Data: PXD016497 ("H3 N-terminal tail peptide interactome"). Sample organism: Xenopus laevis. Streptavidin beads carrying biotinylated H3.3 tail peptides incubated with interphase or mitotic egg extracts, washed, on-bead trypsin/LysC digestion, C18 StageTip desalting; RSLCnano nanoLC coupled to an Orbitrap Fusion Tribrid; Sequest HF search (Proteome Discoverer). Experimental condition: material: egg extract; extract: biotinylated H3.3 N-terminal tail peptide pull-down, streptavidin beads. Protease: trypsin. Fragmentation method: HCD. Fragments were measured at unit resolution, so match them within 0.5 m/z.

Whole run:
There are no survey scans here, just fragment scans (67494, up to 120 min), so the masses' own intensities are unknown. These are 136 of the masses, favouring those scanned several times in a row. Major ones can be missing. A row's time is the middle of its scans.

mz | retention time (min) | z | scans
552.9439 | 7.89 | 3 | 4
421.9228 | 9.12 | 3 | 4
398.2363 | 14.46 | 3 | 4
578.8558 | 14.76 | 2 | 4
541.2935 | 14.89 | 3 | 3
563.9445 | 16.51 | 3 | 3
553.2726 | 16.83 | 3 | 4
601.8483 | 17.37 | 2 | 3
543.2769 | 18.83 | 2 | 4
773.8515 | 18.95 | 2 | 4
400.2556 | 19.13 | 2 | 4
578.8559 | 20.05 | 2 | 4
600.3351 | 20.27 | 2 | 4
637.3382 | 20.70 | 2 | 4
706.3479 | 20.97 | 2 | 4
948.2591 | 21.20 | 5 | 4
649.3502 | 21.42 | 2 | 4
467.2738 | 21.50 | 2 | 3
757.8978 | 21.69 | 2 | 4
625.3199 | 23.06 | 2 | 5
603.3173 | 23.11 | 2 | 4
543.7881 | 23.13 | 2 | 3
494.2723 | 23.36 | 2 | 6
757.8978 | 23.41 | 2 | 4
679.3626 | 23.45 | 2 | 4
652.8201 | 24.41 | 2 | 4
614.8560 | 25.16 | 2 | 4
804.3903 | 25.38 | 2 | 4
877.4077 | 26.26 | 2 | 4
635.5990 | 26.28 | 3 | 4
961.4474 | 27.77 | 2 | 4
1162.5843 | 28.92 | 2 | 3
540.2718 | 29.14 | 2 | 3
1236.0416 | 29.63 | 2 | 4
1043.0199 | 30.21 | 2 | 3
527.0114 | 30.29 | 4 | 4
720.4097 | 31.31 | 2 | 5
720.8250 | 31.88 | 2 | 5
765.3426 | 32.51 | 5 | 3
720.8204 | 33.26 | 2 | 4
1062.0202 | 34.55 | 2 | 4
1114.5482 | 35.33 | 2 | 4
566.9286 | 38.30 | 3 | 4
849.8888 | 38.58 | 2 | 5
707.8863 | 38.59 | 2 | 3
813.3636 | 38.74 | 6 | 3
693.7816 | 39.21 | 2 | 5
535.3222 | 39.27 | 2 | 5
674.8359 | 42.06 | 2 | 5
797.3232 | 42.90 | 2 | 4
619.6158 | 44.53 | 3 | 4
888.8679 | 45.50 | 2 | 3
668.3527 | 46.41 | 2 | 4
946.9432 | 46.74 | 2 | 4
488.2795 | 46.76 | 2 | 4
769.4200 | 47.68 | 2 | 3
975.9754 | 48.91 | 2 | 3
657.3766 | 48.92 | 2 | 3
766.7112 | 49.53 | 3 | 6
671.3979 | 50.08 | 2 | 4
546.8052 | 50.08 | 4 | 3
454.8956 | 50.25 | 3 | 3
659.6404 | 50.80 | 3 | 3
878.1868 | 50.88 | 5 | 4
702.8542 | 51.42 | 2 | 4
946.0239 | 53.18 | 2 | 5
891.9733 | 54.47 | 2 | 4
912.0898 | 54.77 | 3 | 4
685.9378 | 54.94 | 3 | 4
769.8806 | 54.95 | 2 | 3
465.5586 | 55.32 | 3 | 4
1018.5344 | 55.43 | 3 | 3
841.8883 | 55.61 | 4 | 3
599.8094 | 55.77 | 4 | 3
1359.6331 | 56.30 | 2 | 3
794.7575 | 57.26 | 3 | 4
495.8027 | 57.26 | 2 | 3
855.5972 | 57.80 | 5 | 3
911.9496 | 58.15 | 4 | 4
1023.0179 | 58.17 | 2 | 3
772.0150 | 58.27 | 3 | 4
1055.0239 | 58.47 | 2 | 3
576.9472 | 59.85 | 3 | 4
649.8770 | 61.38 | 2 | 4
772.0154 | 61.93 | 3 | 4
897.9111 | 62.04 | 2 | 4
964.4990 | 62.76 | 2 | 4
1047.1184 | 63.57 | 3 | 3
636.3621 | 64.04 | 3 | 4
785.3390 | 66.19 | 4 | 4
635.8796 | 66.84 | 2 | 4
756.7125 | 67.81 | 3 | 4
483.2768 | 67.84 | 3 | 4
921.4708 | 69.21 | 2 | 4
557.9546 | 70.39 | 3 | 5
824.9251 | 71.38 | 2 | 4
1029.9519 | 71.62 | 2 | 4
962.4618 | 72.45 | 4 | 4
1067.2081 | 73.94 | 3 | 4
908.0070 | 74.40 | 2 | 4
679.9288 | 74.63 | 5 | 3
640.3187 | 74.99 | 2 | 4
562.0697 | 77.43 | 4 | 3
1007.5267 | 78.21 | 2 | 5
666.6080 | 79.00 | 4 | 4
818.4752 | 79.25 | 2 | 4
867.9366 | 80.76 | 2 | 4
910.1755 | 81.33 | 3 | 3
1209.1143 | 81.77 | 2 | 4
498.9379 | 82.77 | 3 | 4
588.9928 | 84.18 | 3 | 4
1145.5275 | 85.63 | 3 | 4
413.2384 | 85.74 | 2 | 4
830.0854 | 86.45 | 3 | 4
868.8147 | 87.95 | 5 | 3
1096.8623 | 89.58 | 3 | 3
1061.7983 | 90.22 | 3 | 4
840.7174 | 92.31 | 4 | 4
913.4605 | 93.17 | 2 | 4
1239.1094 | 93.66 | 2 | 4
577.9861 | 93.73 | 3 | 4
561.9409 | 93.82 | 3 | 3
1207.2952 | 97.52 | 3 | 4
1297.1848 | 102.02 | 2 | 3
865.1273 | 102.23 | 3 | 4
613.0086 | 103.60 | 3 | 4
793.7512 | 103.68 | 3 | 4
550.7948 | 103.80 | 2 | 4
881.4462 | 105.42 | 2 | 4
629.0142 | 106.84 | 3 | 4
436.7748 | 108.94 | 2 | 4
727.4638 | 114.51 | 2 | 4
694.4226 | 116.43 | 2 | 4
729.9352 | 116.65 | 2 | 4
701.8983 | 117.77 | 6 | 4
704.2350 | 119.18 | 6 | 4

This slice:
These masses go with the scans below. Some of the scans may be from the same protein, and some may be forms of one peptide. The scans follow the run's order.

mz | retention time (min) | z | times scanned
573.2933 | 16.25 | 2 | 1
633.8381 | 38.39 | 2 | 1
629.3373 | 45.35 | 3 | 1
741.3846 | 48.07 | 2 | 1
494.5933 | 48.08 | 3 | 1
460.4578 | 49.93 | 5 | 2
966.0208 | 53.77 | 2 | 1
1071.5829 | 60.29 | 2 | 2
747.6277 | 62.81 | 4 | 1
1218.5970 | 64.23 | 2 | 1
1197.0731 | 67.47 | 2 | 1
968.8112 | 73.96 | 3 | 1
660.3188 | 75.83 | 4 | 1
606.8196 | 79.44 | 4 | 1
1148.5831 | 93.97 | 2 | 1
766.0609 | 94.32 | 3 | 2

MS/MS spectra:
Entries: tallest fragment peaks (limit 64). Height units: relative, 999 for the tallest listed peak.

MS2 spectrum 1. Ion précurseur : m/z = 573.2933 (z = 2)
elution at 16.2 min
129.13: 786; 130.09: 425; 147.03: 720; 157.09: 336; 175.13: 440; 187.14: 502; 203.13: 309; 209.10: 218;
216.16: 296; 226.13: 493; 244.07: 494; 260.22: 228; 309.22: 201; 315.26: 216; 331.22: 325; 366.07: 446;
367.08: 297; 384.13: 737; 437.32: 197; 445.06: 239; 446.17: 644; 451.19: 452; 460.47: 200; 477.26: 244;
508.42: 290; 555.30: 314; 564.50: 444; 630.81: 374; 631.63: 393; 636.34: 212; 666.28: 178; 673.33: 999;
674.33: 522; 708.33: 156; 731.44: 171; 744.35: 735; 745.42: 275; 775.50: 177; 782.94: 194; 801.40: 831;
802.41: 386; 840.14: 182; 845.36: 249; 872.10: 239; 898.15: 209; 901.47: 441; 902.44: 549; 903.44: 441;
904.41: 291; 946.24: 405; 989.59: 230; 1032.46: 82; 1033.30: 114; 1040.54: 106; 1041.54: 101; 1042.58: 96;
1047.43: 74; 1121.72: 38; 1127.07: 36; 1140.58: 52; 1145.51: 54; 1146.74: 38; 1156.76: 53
Potential peptides:
  ENTGAVQDALK | 99%
From: GB1/RHD3-type G domain-containing protein (Q6DCG7)
Annotation: 673.33 = y6, 801.40 = y8, 129.13 = y1-H2O, 384.13 = b4-H2O, 744.35 = y7, 147.03 = y1, 446.17 = y4, 902.44 = y9, 674.33 = y6+i, 244.07 = b2, 226.13 = b2-H2O, 564.50 = precursor-H2O²⁺, 802.41 = y8+i, 331.22 = y3, 216.16 = a2, 745.42 = y7+i, 260.22 = y2

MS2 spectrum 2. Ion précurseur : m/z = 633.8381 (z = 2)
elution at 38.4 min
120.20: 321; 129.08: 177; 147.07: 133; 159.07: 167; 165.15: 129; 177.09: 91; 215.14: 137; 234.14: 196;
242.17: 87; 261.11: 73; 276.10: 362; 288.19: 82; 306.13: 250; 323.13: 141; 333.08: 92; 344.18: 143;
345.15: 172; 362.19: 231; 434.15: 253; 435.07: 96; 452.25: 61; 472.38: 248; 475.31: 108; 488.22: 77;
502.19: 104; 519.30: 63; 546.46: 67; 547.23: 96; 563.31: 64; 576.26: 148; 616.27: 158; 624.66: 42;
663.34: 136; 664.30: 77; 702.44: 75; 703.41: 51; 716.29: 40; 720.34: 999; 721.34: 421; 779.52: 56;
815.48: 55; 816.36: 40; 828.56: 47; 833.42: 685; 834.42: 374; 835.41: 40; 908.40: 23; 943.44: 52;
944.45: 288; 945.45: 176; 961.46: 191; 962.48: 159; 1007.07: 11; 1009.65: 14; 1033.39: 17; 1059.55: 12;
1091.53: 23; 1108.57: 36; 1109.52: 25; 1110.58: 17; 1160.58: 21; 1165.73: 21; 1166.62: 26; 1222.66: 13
Potential peptides:
  TGFQLGSTIQSK | 99%
From: GB1/RHD3-type G domain-containing protein (Q6DCG7)
Annotation: 720.34 = y7, 833.42 = y8, 721.34 = y7+i, 834.42 = y8+i, 120.20 = immonium F, 944.45 = y9-NH3, 434.15 = b4, 306.13 = b3, 472.38 = y9-H2O²⁺, 362.19 = y3, 234.14 = y2, 961.46 = y9, 129.08 = y1-H2O, 945.45 = y9-NH3+i, 345.15 = y3-NH3, 159.07 = b2, 576.26 = y5, 344.18 = y3-H2O, 323.13 = y6-H2O²⁺, 663.34 = y6, 147.07 = y1, 475.31 = y4, 435.07 = b4+i, 547.23 = b5, 288.19 = b3-H2O, 664.30 = y6+i, 702.44 = y7-H2O, 519.30 = a5, 815.48 = y8-H2O, 943.44 = y9-H2O, 1108.57 = y10, 1109.52 = y10+i, 1091.53 = y10-NH3, 1165.73 = y11

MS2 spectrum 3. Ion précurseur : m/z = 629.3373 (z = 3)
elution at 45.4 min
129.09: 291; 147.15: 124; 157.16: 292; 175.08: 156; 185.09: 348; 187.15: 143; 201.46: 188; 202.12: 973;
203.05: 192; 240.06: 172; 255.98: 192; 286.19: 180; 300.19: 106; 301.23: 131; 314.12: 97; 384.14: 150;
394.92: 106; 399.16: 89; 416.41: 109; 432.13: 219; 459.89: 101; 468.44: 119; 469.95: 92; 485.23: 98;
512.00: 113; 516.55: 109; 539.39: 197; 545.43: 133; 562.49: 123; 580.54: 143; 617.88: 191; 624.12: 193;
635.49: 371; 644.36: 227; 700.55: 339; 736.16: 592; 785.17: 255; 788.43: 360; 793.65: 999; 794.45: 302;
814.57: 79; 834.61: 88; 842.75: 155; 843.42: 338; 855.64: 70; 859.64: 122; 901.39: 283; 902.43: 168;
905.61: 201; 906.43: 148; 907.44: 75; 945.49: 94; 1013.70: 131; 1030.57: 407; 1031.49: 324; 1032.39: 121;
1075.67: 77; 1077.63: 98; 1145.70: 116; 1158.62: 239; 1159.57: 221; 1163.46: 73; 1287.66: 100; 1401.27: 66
Potential peptides:
  SNVDALQKEINELKER | 99%
From: GB1/RHD3-type G domain-containing protein (Q6DCG7)
Annotation: 793.65 = y13²⁺, 202.12 = b2, 736.16 = y12²⁺, 1030.57 = y8, 788.43 = y6, 185.09 = b2-NH3, 700.55 = y11²⁺, 843.42 = y14²⁺, 1031.49 = y8+i, 157.16 = y1-H2O, 901.39 = y7, 1158.62 = y9, 1159.57 = y9+i, 432.13 = y3, 286.19 = y2-H2O, 902.43 = y7+i, 175.08 = y1, 545.43 = y4, 301.23 = b3, 562.49 = y14³⁺, 394.92 = y6²⁺, 399.16 = b4-NH3

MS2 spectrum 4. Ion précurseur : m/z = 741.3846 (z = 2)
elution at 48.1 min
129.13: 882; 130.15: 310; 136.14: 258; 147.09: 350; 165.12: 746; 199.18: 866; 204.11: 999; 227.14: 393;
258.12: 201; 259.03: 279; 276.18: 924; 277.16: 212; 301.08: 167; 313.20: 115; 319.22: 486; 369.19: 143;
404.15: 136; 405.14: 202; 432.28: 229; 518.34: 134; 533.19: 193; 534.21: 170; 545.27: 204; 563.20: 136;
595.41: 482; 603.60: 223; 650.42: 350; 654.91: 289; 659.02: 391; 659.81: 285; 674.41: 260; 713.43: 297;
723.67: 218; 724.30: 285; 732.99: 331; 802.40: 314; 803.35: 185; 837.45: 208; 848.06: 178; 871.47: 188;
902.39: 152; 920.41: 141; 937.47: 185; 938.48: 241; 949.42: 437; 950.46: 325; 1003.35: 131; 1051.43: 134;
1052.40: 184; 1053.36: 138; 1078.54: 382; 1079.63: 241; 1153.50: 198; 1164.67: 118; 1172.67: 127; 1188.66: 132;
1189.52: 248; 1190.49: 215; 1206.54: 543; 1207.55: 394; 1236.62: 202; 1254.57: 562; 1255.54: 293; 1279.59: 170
Potential peptides:
  FQQEFKELLDGK | 99%
From: GB1/RHD3-type G domain-containing protein (Q6DCG7)
Annotation: 204.11 = y2, 276.18 = b2, 129.13 = y1-H2O, 1206.54 = y10, 319.22 = y3, 949.42 = y8, 1207.55 = y10+i, 1078.54 = y9, 147.09 = y1, 950.46 = y8+i, 802.40 = y7, 259.03 = b2-NH3, 674.41 = y6, 1189.52 = y10-NH3, 1079.63 = y9+i, 432.28 = y4, 1190.49 = y10-NH3+i, 545.27 = y5, 258.12 = b2-H2O, 533.19 = b4, 803.35 = y7+i, 937.47 = b7, 301.08 = y3-H2O, 920.41 = b7-NH3, 404.15 = b3, 1188.66 = y10-H2O

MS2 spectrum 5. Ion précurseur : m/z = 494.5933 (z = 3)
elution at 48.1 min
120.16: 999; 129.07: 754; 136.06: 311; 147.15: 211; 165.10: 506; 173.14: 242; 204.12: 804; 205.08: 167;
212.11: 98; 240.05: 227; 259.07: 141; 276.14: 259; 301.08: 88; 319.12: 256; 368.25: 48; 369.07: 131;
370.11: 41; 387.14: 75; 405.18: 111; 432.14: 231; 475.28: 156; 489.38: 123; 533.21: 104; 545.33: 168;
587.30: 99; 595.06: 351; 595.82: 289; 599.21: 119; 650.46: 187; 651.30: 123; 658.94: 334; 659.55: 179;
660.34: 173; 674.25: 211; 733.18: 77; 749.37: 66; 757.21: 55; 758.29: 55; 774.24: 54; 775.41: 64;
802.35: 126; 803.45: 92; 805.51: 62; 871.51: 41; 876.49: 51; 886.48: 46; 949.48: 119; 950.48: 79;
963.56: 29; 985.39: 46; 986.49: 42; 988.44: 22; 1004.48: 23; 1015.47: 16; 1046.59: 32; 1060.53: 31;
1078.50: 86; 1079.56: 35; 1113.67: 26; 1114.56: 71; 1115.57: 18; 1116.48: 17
The same neutral mass as scan 4, in a different charge state and at about the same time. Recurring here: scan 4's y2, y3, y4, y5, y6, y7, y8 and y9.
Potential peptides:
  FQQEFKELLDGK | 99%
From: GB1/RHD3-type G domain-containing protein (Q6DCG7)
Annotation: 120.16 = immonium F, 204.12 = y2, 129.07 = y1-H2O, 658.94 = y11-H2O²⁺, 276.14 = b2, 319.12 = y3, 432.14 = y4, 674.25 = y6, 147.15 = y1, 659.55 = b11-H2O²⁺ or y11-NH3²⁺, 545.33 = y5, 475.28 = y8²⁺, 259.07 = b2-NH3, 802.35 = y7, 949.48 = y8, 405.18 = b6²⁺, 533.21 = b4, 301.08 = y3-H2O, 1078.50 = y9, 950.48 = y8+i, 387.14 = b3-NH3, 1079.56 = y9+i, 1060.53 = y9-H2O

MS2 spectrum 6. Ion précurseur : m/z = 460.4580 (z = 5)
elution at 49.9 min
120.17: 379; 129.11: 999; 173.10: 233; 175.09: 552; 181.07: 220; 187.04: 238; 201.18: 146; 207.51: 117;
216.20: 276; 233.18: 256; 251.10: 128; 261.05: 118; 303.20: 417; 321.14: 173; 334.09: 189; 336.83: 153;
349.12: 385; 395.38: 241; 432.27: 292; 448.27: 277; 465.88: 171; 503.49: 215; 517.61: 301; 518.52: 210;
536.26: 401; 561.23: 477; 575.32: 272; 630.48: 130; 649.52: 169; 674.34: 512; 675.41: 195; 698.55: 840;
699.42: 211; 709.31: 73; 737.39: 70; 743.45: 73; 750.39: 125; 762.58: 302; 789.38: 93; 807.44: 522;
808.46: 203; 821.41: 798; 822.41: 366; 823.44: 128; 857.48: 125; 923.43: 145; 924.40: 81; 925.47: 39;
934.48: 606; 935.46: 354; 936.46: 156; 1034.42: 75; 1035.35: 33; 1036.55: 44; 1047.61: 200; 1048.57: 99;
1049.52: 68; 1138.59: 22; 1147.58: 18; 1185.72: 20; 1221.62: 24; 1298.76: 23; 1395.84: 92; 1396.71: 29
Potential peptides:
  ISQGEFLKPGGHILFLEEKR | 99%
From: GB1/RHD3-type G domain-containing protein (Q6DCG7)
Annotation: 698.55 = y12²⁺, 821.41 = y6, 934.48 = y7, 175.09 = y1, 674.34 = y5, 561.23 = y4, 303.20 = y2, 120.17 = immonium F, 822.41 = y6+i, 935.46 = y7+i, 762.58 = y13²⁺, 432.27 = y3, 173.10 = a2, 1047.61 = y8, 675.41 = y5+i, 465.88 = y12³⁺, 201.18 = b2, 1048.57 = y8+i, 1395.84 = y12, 1396.71 = y12+i, 1298.76 = y11

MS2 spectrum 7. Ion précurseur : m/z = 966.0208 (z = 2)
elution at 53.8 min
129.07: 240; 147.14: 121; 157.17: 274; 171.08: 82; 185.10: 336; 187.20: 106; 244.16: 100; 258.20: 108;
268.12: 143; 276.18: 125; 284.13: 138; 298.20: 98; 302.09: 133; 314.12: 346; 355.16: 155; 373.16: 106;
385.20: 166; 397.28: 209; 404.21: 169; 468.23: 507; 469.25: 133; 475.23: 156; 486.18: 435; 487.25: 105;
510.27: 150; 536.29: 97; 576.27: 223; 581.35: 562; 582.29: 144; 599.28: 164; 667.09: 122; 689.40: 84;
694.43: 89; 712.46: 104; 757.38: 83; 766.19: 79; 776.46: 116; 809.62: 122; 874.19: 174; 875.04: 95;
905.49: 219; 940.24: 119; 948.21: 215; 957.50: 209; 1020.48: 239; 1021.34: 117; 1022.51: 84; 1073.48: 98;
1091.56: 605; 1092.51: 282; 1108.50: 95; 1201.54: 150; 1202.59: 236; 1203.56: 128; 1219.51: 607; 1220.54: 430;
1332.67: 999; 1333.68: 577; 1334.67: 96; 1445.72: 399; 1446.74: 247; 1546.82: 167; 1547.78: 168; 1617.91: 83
Potential peptides:
  AIEATILQADESLTAKEK | 99%
From: GB1/RHD3-type G domain-containing protein (Q6DCG7)
Annotation: 1332.67 = y12, 1219.51 = y11, 1091.56 = y10, 1333.68 = y12+i, 581.35 = b6-H2O, 468.23 = b5-H2O, 486.18 = b5, 1220.54 = y11+i, 1445.72 = y13, 314.12 = b3, 185.10 = b2, 1092.51 = y10+i, 157.17 = a2, 1446.74 = y13+i, 129.07 = y1-H2O, 1020.48 = y9, 1202.59 = y11-NH3, 576.27 = y5, 905.49 = y8, 874.19 = y16²⁺, 404.21 = y3, 1547.78 = y14+i, 1546.82 = y14, 385.20 = b4, 599.28 = b6, 475.23 = y4, 1201.54 = y11-H2O, 582.29 = b6-H2O+i, 469.25 = b5-H2O+i, 1203.56 = y11-NH3+i, 276.18 = y2, 809.62 = y15²⁺, 667.09 = y12²⁺, 147.14 = y1, 1021.34 = y9+i, 776.46 = y7, 258.20 = y2-H2O, 487.25 = b5+i, 712.46 = b7, 1073.48 = y10-H2O, 694.43 = b7-H2O, 689.40 = y6, 1617.91 = y15

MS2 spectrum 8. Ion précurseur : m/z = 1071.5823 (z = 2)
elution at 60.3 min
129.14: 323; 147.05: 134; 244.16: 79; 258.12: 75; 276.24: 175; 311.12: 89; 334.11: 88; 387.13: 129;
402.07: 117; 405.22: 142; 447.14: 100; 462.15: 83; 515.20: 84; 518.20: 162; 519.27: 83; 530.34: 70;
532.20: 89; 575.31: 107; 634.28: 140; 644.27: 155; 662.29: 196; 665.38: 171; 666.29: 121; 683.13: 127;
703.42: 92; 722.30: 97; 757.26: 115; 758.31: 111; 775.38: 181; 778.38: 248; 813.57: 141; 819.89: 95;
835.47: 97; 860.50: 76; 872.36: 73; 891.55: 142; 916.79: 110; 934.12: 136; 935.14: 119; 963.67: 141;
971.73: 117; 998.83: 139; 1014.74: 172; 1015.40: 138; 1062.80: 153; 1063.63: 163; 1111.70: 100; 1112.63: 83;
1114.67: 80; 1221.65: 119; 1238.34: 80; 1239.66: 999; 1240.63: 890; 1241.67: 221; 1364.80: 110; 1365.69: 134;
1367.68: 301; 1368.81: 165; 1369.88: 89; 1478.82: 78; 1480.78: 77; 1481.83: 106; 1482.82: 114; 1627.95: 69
Against scan 6, this peptide measures about 156.10 Da lighter. Shifted by that mass: scan 6's y2 to 147.05 (y1 here), y3 to 276.24 (y2 here), y4 to 405.22 (y3 here), y5 to 518.20 (y4 here), y6 to 665.38 (y5 here).
Potential peptides:
  ISQGEFLKPGGHILFLEEK | 99%
From: GB1/RHD3-type G domain-containing protein (Q6DCG7)
Annotation: 1239.66 = y11, 1240.63 = y11+i, 129.14 = y1-H2O, 1367.68 = y12, 778.38 = y6, 662.29 = b6, 775.38 = b7, 276.24 = y2, 665.38 = y5, 1368.81 = y12+i, 518.20 = y4, 644.27 = b6-H2O, 1062.80 = precursor-H2O²⁺, 891.55 = y7, 405.22 = y3, 634.28 = a6, 934.12 = b17²⁺, 147.05 = y1, 387.13 = y3-H2O, 1221.65 = y11-H2O, 971.73 = y17²⁺, 1364.80 = b13, 311.12 = b3-H2O, 515.20 = b5, 1114.67 = b11, 1480.78 = y13, 860.50 = b16-H2O²⁺, 258.12 = y2-H2O, 1627.95 = y14

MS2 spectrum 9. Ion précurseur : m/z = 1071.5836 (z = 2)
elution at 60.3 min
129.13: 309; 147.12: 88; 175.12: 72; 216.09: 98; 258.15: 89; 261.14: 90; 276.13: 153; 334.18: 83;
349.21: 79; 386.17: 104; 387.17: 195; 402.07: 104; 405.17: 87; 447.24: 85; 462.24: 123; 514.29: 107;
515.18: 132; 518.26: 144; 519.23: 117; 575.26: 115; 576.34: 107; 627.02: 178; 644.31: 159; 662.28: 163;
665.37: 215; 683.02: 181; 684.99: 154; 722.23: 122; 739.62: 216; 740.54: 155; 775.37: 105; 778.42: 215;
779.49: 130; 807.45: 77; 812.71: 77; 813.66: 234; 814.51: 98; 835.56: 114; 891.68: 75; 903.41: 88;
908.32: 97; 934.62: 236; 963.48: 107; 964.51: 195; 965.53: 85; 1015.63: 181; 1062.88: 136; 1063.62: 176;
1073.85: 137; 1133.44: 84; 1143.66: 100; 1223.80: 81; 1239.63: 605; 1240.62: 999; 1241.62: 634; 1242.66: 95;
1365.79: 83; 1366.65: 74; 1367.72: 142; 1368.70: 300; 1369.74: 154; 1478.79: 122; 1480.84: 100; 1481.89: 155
Same precursor as scan 8 and at about the same time. Recurring here: that scan's y3, y4, y5, y6, y7, y11, y12 and y13.
Potential peptides:
  ISQGEFLKPGGHILFLEEK | 99%
From: GB1/RHD3-type G domain-containing protein (Q6DCG7)
Annotation: 1239.63 = y11, 129.13 = y1-H2O, 739.62 = b14²⁺, 665.37 = y5, 778.42 = y6, 387.17 = y3-H2O, 683.02 = b13²⁺, 662.28 = b6, 644.31 = b6-H2O, 276.13 = y2, 518.26 = y4, 1367.72 = y12, 515.18 = b5, 779.49 = y6+i, 775.37 = b7, 386.17 = b4, 1480.84 = y13, 258.15 = y2-H2O, 903.41 = b8, 147.12 = y1, 405.17 = y3, 891.68 = y7

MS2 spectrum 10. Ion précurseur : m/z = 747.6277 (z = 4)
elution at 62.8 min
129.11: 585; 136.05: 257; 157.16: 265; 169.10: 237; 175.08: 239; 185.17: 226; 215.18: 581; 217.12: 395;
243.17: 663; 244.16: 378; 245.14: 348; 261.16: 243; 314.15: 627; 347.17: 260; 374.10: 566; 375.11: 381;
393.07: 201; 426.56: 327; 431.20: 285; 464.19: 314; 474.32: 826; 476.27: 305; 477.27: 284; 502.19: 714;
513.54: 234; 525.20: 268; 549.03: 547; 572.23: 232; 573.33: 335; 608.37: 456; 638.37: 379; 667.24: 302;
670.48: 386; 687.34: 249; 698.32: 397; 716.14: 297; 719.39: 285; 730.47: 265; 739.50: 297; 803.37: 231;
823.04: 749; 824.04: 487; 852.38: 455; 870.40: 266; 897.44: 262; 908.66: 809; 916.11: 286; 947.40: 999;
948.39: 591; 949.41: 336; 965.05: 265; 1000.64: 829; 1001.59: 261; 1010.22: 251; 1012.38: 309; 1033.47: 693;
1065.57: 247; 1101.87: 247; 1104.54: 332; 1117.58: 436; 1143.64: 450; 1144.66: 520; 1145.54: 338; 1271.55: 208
Potential peptides:
  MHAGQLMTVSSSLPFEGAPVPQNPHLKN | 90%
From: 3'-5' exoribonuclease 1 (XELAEV_18000136mg, A0A974BR06)
Annotation: 947.40 = y8, 474.32 = y8²⁺, 823.04 = y15²⁺, 243.17 = y2-H2O, 948.39 = y8+i, 374.10 = y3, 549.03 = y15³⁺, 608.37 = y5, 1143.64 = y10, 638.37 = b6, 525.20 = b5, 870.40 = b8, 1010.22 = y19²⁺, 261.16 = y2, 572.23 = b11²⁺ or y10²⁺, 1271.55 = y12

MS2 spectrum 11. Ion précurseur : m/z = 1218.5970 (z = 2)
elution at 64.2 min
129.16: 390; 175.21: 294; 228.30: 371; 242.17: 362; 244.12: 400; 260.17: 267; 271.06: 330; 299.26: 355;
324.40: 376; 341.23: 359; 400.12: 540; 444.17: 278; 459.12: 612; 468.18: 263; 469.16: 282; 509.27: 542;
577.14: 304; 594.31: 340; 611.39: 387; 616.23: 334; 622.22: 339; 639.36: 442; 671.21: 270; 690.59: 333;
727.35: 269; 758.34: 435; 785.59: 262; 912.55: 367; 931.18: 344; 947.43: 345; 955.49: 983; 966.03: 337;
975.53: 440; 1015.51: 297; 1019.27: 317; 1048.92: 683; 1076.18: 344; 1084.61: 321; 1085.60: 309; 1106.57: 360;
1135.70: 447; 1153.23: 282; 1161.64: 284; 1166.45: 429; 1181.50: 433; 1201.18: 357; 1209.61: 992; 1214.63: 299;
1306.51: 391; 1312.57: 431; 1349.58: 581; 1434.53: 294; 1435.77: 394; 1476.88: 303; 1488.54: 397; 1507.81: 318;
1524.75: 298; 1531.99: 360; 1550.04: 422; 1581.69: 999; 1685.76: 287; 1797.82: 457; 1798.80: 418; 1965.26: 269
Potential peptides:
  QVLQGISEGPDVEEPELSEPQR | 99%
From: Bub1b protein (Bub1b, Q6GPT5)
Annotation: 1581.69 = y14, 1209.61 = precursor-H2O²⁺, 955.49 = y8, 1048.92 = y19²⁺, 509.27 = b5-NH3, 400.12 = y3, 1797.82 = y16, 639.36 = b6, 1312.57 = y11, 1798.80 = y16+i, 611.39 = a6, 912.55 = b9, 1106.57 = b11-H2O, 341.23 = b3, 616.23 = y5, 1084.61 = y9, 1524.75 = y13, 175.21 = y1, 469.16 = b4

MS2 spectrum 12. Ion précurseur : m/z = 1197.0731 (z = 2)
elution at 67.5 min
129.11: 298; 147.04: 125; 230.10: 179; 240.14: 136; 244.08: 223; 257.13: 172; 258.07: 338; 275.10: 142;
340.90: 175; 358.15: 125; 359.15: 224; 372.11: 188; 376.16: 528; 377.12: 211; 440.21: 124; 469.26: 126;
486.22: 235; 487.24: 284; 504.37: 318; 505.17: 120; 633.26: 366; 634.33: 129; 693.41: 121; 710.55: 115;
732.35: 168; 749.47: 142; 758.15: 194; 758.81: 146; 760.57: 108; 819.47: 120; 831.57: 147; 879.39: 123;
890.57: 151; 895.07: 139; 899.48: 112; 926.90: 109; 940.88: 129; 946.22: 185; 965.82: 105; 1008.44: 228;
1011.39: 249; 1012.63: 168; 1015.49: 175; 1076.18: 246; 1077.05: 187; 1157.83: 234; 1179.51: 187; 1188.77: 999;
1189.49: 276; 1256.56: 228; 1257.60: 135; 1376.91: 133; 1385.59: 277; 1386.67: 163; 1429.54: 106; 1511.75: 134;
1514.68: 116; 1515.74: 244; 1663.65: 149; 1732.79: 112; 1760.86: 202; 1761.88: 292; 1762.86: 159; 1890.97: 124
Potential peptides:
  LEELEERDLEEEFVEQTQK | 99%
From: GB1/RHD3-type G domain-containing protein (Q6DCG7)
Annotation: 376.16 = y3, 633.26 = y5, 258.07 = y2-NH3, 504.37 = y4, 129.11 = y1-H2O, 1761.88 = y14-H2O, 487.24 = y4-NH3, 1385.59 = b11, 1011.39 = y16²⁺, 1076.18 = y17²⁺, 486.22 = y4-H2O, 1256.56 = b10, 1008.44 = y8, 359.15 = y3-NH3, 1760.86 = b14, 372.11 = b3, 257.13 = y2-H2O, 732.35 = y6, 1386.67 = b11+i, 1762.86 = y14-H2O+i, 890.57 = y14²⁺, 831.57 = b13²⁺, 275.10 = y2, 1257.60 = b10+i, 634.33 = y5+i, 358.15 = y3-H2O, 147.04 = y1, 879.39 = y7, 693.41 = b11²⁺, 505.17 = y4+i, 1514.68 = b12, 1732.79 = a14, 899.48 = b7

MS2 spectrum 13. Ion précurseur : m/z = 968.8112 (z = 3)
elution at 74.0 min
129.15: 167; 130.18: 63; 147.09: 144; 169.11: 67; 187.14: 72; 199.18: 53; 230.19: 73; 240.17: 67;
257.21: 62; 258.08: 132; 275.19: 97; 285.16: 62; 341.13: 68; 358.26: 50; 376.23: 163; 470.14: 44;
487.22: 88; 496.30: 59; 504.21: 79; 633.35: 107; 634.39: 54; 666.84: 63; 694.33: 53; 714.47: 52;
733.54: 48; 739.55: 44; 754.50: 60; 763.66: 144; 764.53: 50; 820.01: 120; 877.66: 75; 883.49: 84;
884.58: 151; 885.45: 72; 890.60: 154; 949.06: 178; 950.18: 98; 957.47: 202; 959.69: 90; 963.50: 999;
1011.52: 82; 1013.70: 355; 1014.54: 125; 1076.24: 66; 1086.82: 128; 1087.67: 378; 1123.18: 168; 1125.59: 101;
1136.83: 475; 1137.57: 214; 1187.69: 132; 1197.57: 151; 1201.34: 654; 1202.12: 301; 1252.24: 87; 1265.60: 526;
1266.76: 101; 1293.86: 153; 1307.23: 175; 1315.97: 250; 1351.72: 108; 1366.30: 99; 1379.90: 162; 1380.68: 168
Against scan 12, the neutral mass is about 511.28 Da heavier. Recurring here: scan 12's y1, y2, y3, y4, y5, y14²⁺, y16²⁺ and y17²⁺. Shifted by that mass, divided by the ion's charge: scan 12's b3 to 883.49 (b7 here), b11²⁺ to 949.06 (b15²⁺ here).
Potential peptides:
  NLQRLEELEERDLEEEFVEQTQK | 99%
From: GB1/RHD3-type G domain-containing protein (Q6DCG7)
Annotation: 1201.34 = b19²⁺, 1265.60 = b20²⁺, 1136.83 = b18²⁺, 1013.70 = b16²⁺, 1315.97 = b21²⁺, 1137.57 = y9, 949.06 = b15²⁺, 129.15 = y1-H2O, 376.23 = y3, 1379.90 = b22²⁺, 890.60 = y14²⁺, 884.58 = b14²⁺, 147.09 = y1, 763.66 = b12²⁺, 258.08 = y2-NH3, 820.01 = b13²⁺, 633.35 = y5, 1125.59 = b9, 275.19 = y2, 487.22 = y4-NH3, 883.49 = b7, 1011.52 = y16²⁺, 504.21 = y4, 877.66 = b21³⁺, 1076.24 = y17²⁺, 754.50 = b6, 634.39 = y5+i, 714.47 = y6-H2O, 358.26 = y3-H2O

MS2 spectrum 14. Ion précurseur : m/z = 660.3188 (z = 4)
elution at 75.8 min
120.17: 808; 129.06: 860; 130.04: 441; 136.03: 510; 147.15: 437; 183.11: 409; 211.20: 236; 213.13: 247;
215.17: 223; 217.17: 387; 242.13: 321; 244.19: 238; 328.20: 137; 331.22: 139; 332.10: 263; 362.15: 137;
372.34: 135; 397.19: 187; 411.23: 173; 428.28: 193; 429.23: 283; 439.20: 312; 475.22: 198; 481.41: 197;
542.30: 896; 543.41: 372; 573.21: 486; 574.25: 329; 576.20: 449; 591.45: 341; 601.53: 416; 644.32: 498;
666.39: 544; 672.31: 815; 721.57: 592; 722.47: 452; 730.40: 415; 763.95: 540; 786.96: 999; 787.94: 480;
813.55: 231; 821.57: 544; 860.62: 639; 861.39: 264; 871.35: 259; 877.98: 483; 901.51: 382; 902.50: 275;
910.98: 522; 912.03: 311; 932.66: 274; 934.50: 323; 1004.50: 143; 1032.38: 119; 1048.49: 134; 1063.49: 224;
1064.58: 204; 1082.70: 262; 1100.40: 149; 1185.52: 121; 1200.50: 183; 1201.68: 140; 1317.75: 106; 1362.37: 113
Potential peptides:
  FPTETLETFLQMHQDCEKEALK | 99%
From: GB1/RHD3-type G domain-containing protein (Q6DCG7)
Annotation: 786.96 = y13²⁺, 129.06 = y1-H2O, 120.17 = immonium F, 860.62 = y14²⁺, 666.39 = y11²⁺, 910.98 = y15²⁺, 576.20 = b5, 147.15 = y1, 730.40 = y12²⁺, 217.17 = a2, 242.13 = y2-H2O, 1082.70 = y18²⁺, 1063.49 = y9, 475.22 = b4, 1200.50 = y10, 1201.68 = y10+i, 331.22 = y3, 328.20 = b3-H2O, 1048.49 = b9-H2O, 1032.38 = y17²⁺

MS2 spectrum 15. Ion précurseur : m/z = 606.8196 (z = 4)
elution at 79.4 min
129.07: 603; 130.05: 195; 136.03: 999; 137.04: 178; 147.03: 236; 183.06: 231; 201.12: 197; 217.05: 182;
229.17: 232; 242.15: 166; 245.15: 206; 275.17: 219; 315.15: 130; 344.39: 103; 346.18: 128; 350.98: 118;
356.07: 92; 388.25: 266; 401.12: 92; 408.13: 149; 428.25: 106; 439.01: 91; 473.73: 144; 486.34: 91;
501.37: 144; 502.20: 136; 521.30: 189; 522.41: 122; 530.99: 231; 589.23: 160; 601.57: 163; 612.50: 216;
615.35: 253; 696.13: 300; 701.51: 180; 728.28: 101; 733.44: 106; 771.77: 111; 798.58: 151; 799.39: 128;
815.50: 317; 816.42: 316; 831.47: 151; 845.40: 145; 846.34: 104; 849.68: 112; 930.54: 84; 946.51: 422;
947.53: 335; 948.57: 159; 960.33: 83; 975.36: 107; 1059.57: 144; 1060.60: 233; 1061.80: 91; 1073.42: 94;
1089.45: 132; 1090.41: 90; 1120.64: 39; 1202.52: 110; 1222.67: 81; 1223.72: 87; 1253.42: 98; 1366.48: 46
Potential peptides:
  IDEKEITEDEYLMNSLILKK | 99%
From: GB1/RHD3-type G domain-containing protein (Q6DCG7)
Annotation: 136.03 = immonium Y, 129.07 = y1-H2O, 946.51 = y8, 815.50 = y7, 388.25 = y3, 615.35 = b5, 147.03 = y1, 229.17 = b2, 275.17 = y2, 201.12 = a2, 701.51 = y6, 798.58 = y13²⁺, 473.73 = y8²⁺, 501.37 = y4, 1059.57 = y9, 1202.52 = b10, 728.28 = b6, 1073.42 = b9, 486.34 = b4, 1222.67 = y10

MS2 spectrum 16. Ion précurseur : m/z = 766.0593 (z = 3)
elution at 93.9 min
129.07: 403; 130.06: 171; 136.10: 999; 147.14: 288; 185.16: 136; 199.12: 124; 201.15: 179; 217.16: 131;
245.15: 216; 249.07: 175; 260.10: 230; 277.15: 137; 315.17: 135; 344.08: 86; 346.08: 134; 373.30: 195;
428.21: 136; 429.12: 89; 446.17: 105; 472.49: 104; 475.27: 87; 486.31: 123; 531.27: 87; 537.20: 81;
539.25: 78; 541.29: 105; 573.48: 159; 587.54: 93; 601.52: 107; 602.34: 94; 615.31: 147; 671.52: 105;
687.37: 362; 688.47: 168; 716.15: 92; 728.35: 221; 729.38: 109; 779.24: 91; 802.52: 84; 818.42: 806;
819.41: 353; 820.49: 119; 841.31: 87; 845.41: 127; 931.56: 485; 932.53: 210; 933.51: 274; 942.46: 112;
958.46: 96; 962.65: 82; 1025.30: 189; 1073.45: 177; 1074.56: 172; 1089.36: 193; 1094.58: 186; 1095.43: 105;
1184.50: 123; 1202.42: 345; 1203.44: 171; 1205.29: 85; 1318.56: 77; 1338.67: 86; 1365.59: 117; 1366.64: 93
Against scan 15, this peptide measures about 128.09 Da lighter. Recurring here: that scan's b5, b6, b9, b10 and y1. Moved by the same mass: scan 15's y3 to 260.10 (y2 here), y4 to 373.30 (y3 here), y6 to 573.48 (y5 here), y7 to 687.37 (y6 here), y8 to 818.42 (y7 here).
Potential peptides:
  IDEKEITEDEYLMNSLILK | 99%
From: GB1/RHD3-type G domain-containing protein (Q6DCG7)
Annotation: 136.10 = immonium Y, 818.42 = y7, 931.56 = y8, 129.07 = y1-H2O, 687.37 = y6, 819.41 = y7+i, 1202.42 = b10, 147.14 = y1, 260.10 = y2, 728.35 = b6, 932.53 = y8+i, 373.30 = y3, 1094.58 = y9, 201.15 = a2, 1073.45 = b9, 1203.44 = b10+i, 688.47 = y6+i, 573.48 = y5, 615.31 = b5, 486.31 = y4, 1184.50 = b10-H2O, 1365.59 = b11, 729.38 = b6+i, 1095.43 = y9+i, 958.46 = b8, 1366.64 = b11+i, 841.31 = y14²⁺, 1338.67 = y11, 962.65 = b16²⁺, 537.20 = b9²⁺

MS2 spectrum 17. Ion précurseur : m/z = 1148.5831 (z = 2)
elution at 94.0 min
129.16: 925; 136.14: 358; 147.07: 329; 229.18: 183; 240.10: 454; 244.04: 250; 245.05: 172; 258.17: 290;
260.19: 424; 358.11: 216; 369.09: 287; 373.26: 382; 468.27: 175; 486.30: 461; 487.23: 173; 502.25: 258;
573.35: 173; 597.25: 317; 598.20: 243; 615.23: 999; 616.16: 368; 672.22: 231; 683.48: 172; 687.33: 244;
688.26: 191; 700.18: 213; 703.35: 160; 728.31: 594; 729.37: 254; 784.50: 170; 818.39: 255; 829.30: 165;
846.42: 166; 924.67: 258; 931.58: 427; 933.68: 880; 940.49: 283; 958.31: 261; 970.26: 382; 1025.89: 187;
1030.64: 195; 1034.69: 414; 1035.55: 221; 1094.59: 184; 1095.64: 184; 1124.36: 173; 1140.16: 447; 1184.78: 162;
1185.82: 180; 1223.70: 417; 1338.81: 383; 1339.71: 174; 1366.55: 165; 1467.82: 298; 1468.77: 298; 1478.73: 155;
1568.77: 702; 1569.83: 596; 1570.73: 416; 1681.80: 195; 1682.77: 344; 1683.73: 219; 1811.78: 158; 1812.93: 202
The same neutral mass as scan 16, at another charge and at about the same time. Recurring here: scan 16's y2, y3, y5, y6, y7, y8, y9 and y11.
Potential peptides:
  IDEKEITEDEYLMNSLILK | 99%
From: GB1/RHD3-type G domain-containing protein (Q6DCG7)
Annotation: 615.23 = b5, 129.16 = y1-H2O, 1568.77 = y13, 1569.83 = y13+i, 728.31 = b6, 486.30 = y4 or b4, 931.58 = y8, 260.19 = y2, 1223.70 = y10, 1034.69 = y17²⁺, 1338.81 = y11, 373.26 = y3, 970.26 = y16²⁺, 616.16 = b5+i, 136.14 = immonium Y, 147.07 = y1, 597.25 = b5-H2O, 1467.82 = y12, 1468.77 = y12+i, 940.49 = b8-H2O, 818.39 = y7, 729.37 = b6+i, 687.33 = y6, 358.11 = b3, 1681.80 = y14, 1094.59 = y9, 229.18 = b2, 468.27 = b4-H2O, 1339.71 = y11+i, 573.35 = y5, 683.48 = b11²⁺, 829.30 = b7, 1478.73 = b12

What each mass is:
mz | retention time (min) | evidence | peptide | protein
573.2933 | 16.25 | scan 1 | ENTGAVQDALK | GB1/RHD3-type G domain-containing protein (Q6DCG7)
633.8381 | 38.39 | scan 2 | TGFQLGSTIQSK | GB1/RHD3-type G domain-containing protein (Q6DCG7)
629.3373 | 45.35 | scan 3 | SNVDALQKEINELKER | GB1/RHD3-type G domain-containing protein (Q6DCG7)
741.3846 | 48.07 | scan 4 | FQQEFKELLDGK | GB1/RHD3-type G domain-containing protein (Q6DCG7)
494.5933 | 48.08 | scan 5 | FQQEFKELLDGK | GB1/RHD3-type G domain-containing protein (Q6DCG7)
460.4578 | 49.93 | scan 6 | ISQGEFLKPGGHILFLEEKR | GB1/RHD3-type G domain-containing protein (Q6DCG7)
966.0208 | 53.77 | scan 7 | AIEATILQADESLTAKEK | GB1/RHD3-type G domain-containing protein (Q6DCG7)
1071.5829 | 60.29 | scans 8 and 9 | ISQGEFLKPGGHILFLEEK | GB1/RHD3-type G domain-containing protein (Q6DCG7)
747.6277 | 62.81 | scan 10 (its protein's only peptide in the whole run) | MHAGQLMTVSSSLPFEGAPVPQNPHLKN | 3'-5' exoribonuclease 1 (A0A974BR06) (rests on one peptide)
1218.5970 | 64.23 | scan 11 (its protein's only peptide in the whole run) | QVLQGISEGPDVEEPELSEPQR | Bub1b (rests on one peptide)
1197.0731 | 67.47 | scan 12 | LEELEERDLEEEFVEQTQK | GB1/RHD3-type G domain-containing protein (Q6DCG7)
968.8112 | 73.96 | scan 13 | NLQRLEELEERDLEEEFVEQTQK | GB1/RHD3-type G domain-containing protein (Q6DCG7)
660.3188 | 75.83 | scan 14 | FPTETLETFLQMHQDCEKEALK | GB1/RHD3-type G domain-containing protein (Q6DCG7)
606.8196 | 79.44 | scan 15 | IDEKEITEDEYLMNSLILKK | GB1/RHD3-type G domain-containing protein (Q6DCG7)
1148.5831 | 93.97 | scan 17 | IDEKEITEDEYLMNSLILK | GB1/RHD3-type G domain-containing protein (Q6DCG7)
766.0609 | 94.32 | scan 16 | IDEKEITEDEYLMNSLILK | GB1/RHD3-type G domain-containing protein (Q6DCG7)

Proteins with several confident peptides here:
- Scans 1, 2, 3, 4, 5, 6, 7, 8, 9, 12, 13, 14, 15, 16 and 17: 12 peptides of GB1/RHD3-type G domain-containing protein (Q6DCG7). These scans cover residues 64-75, 190-209, 245-267, 322-332, 345-366, 380-391, 422-441, 470-487 and 567-582 of its 587 residues.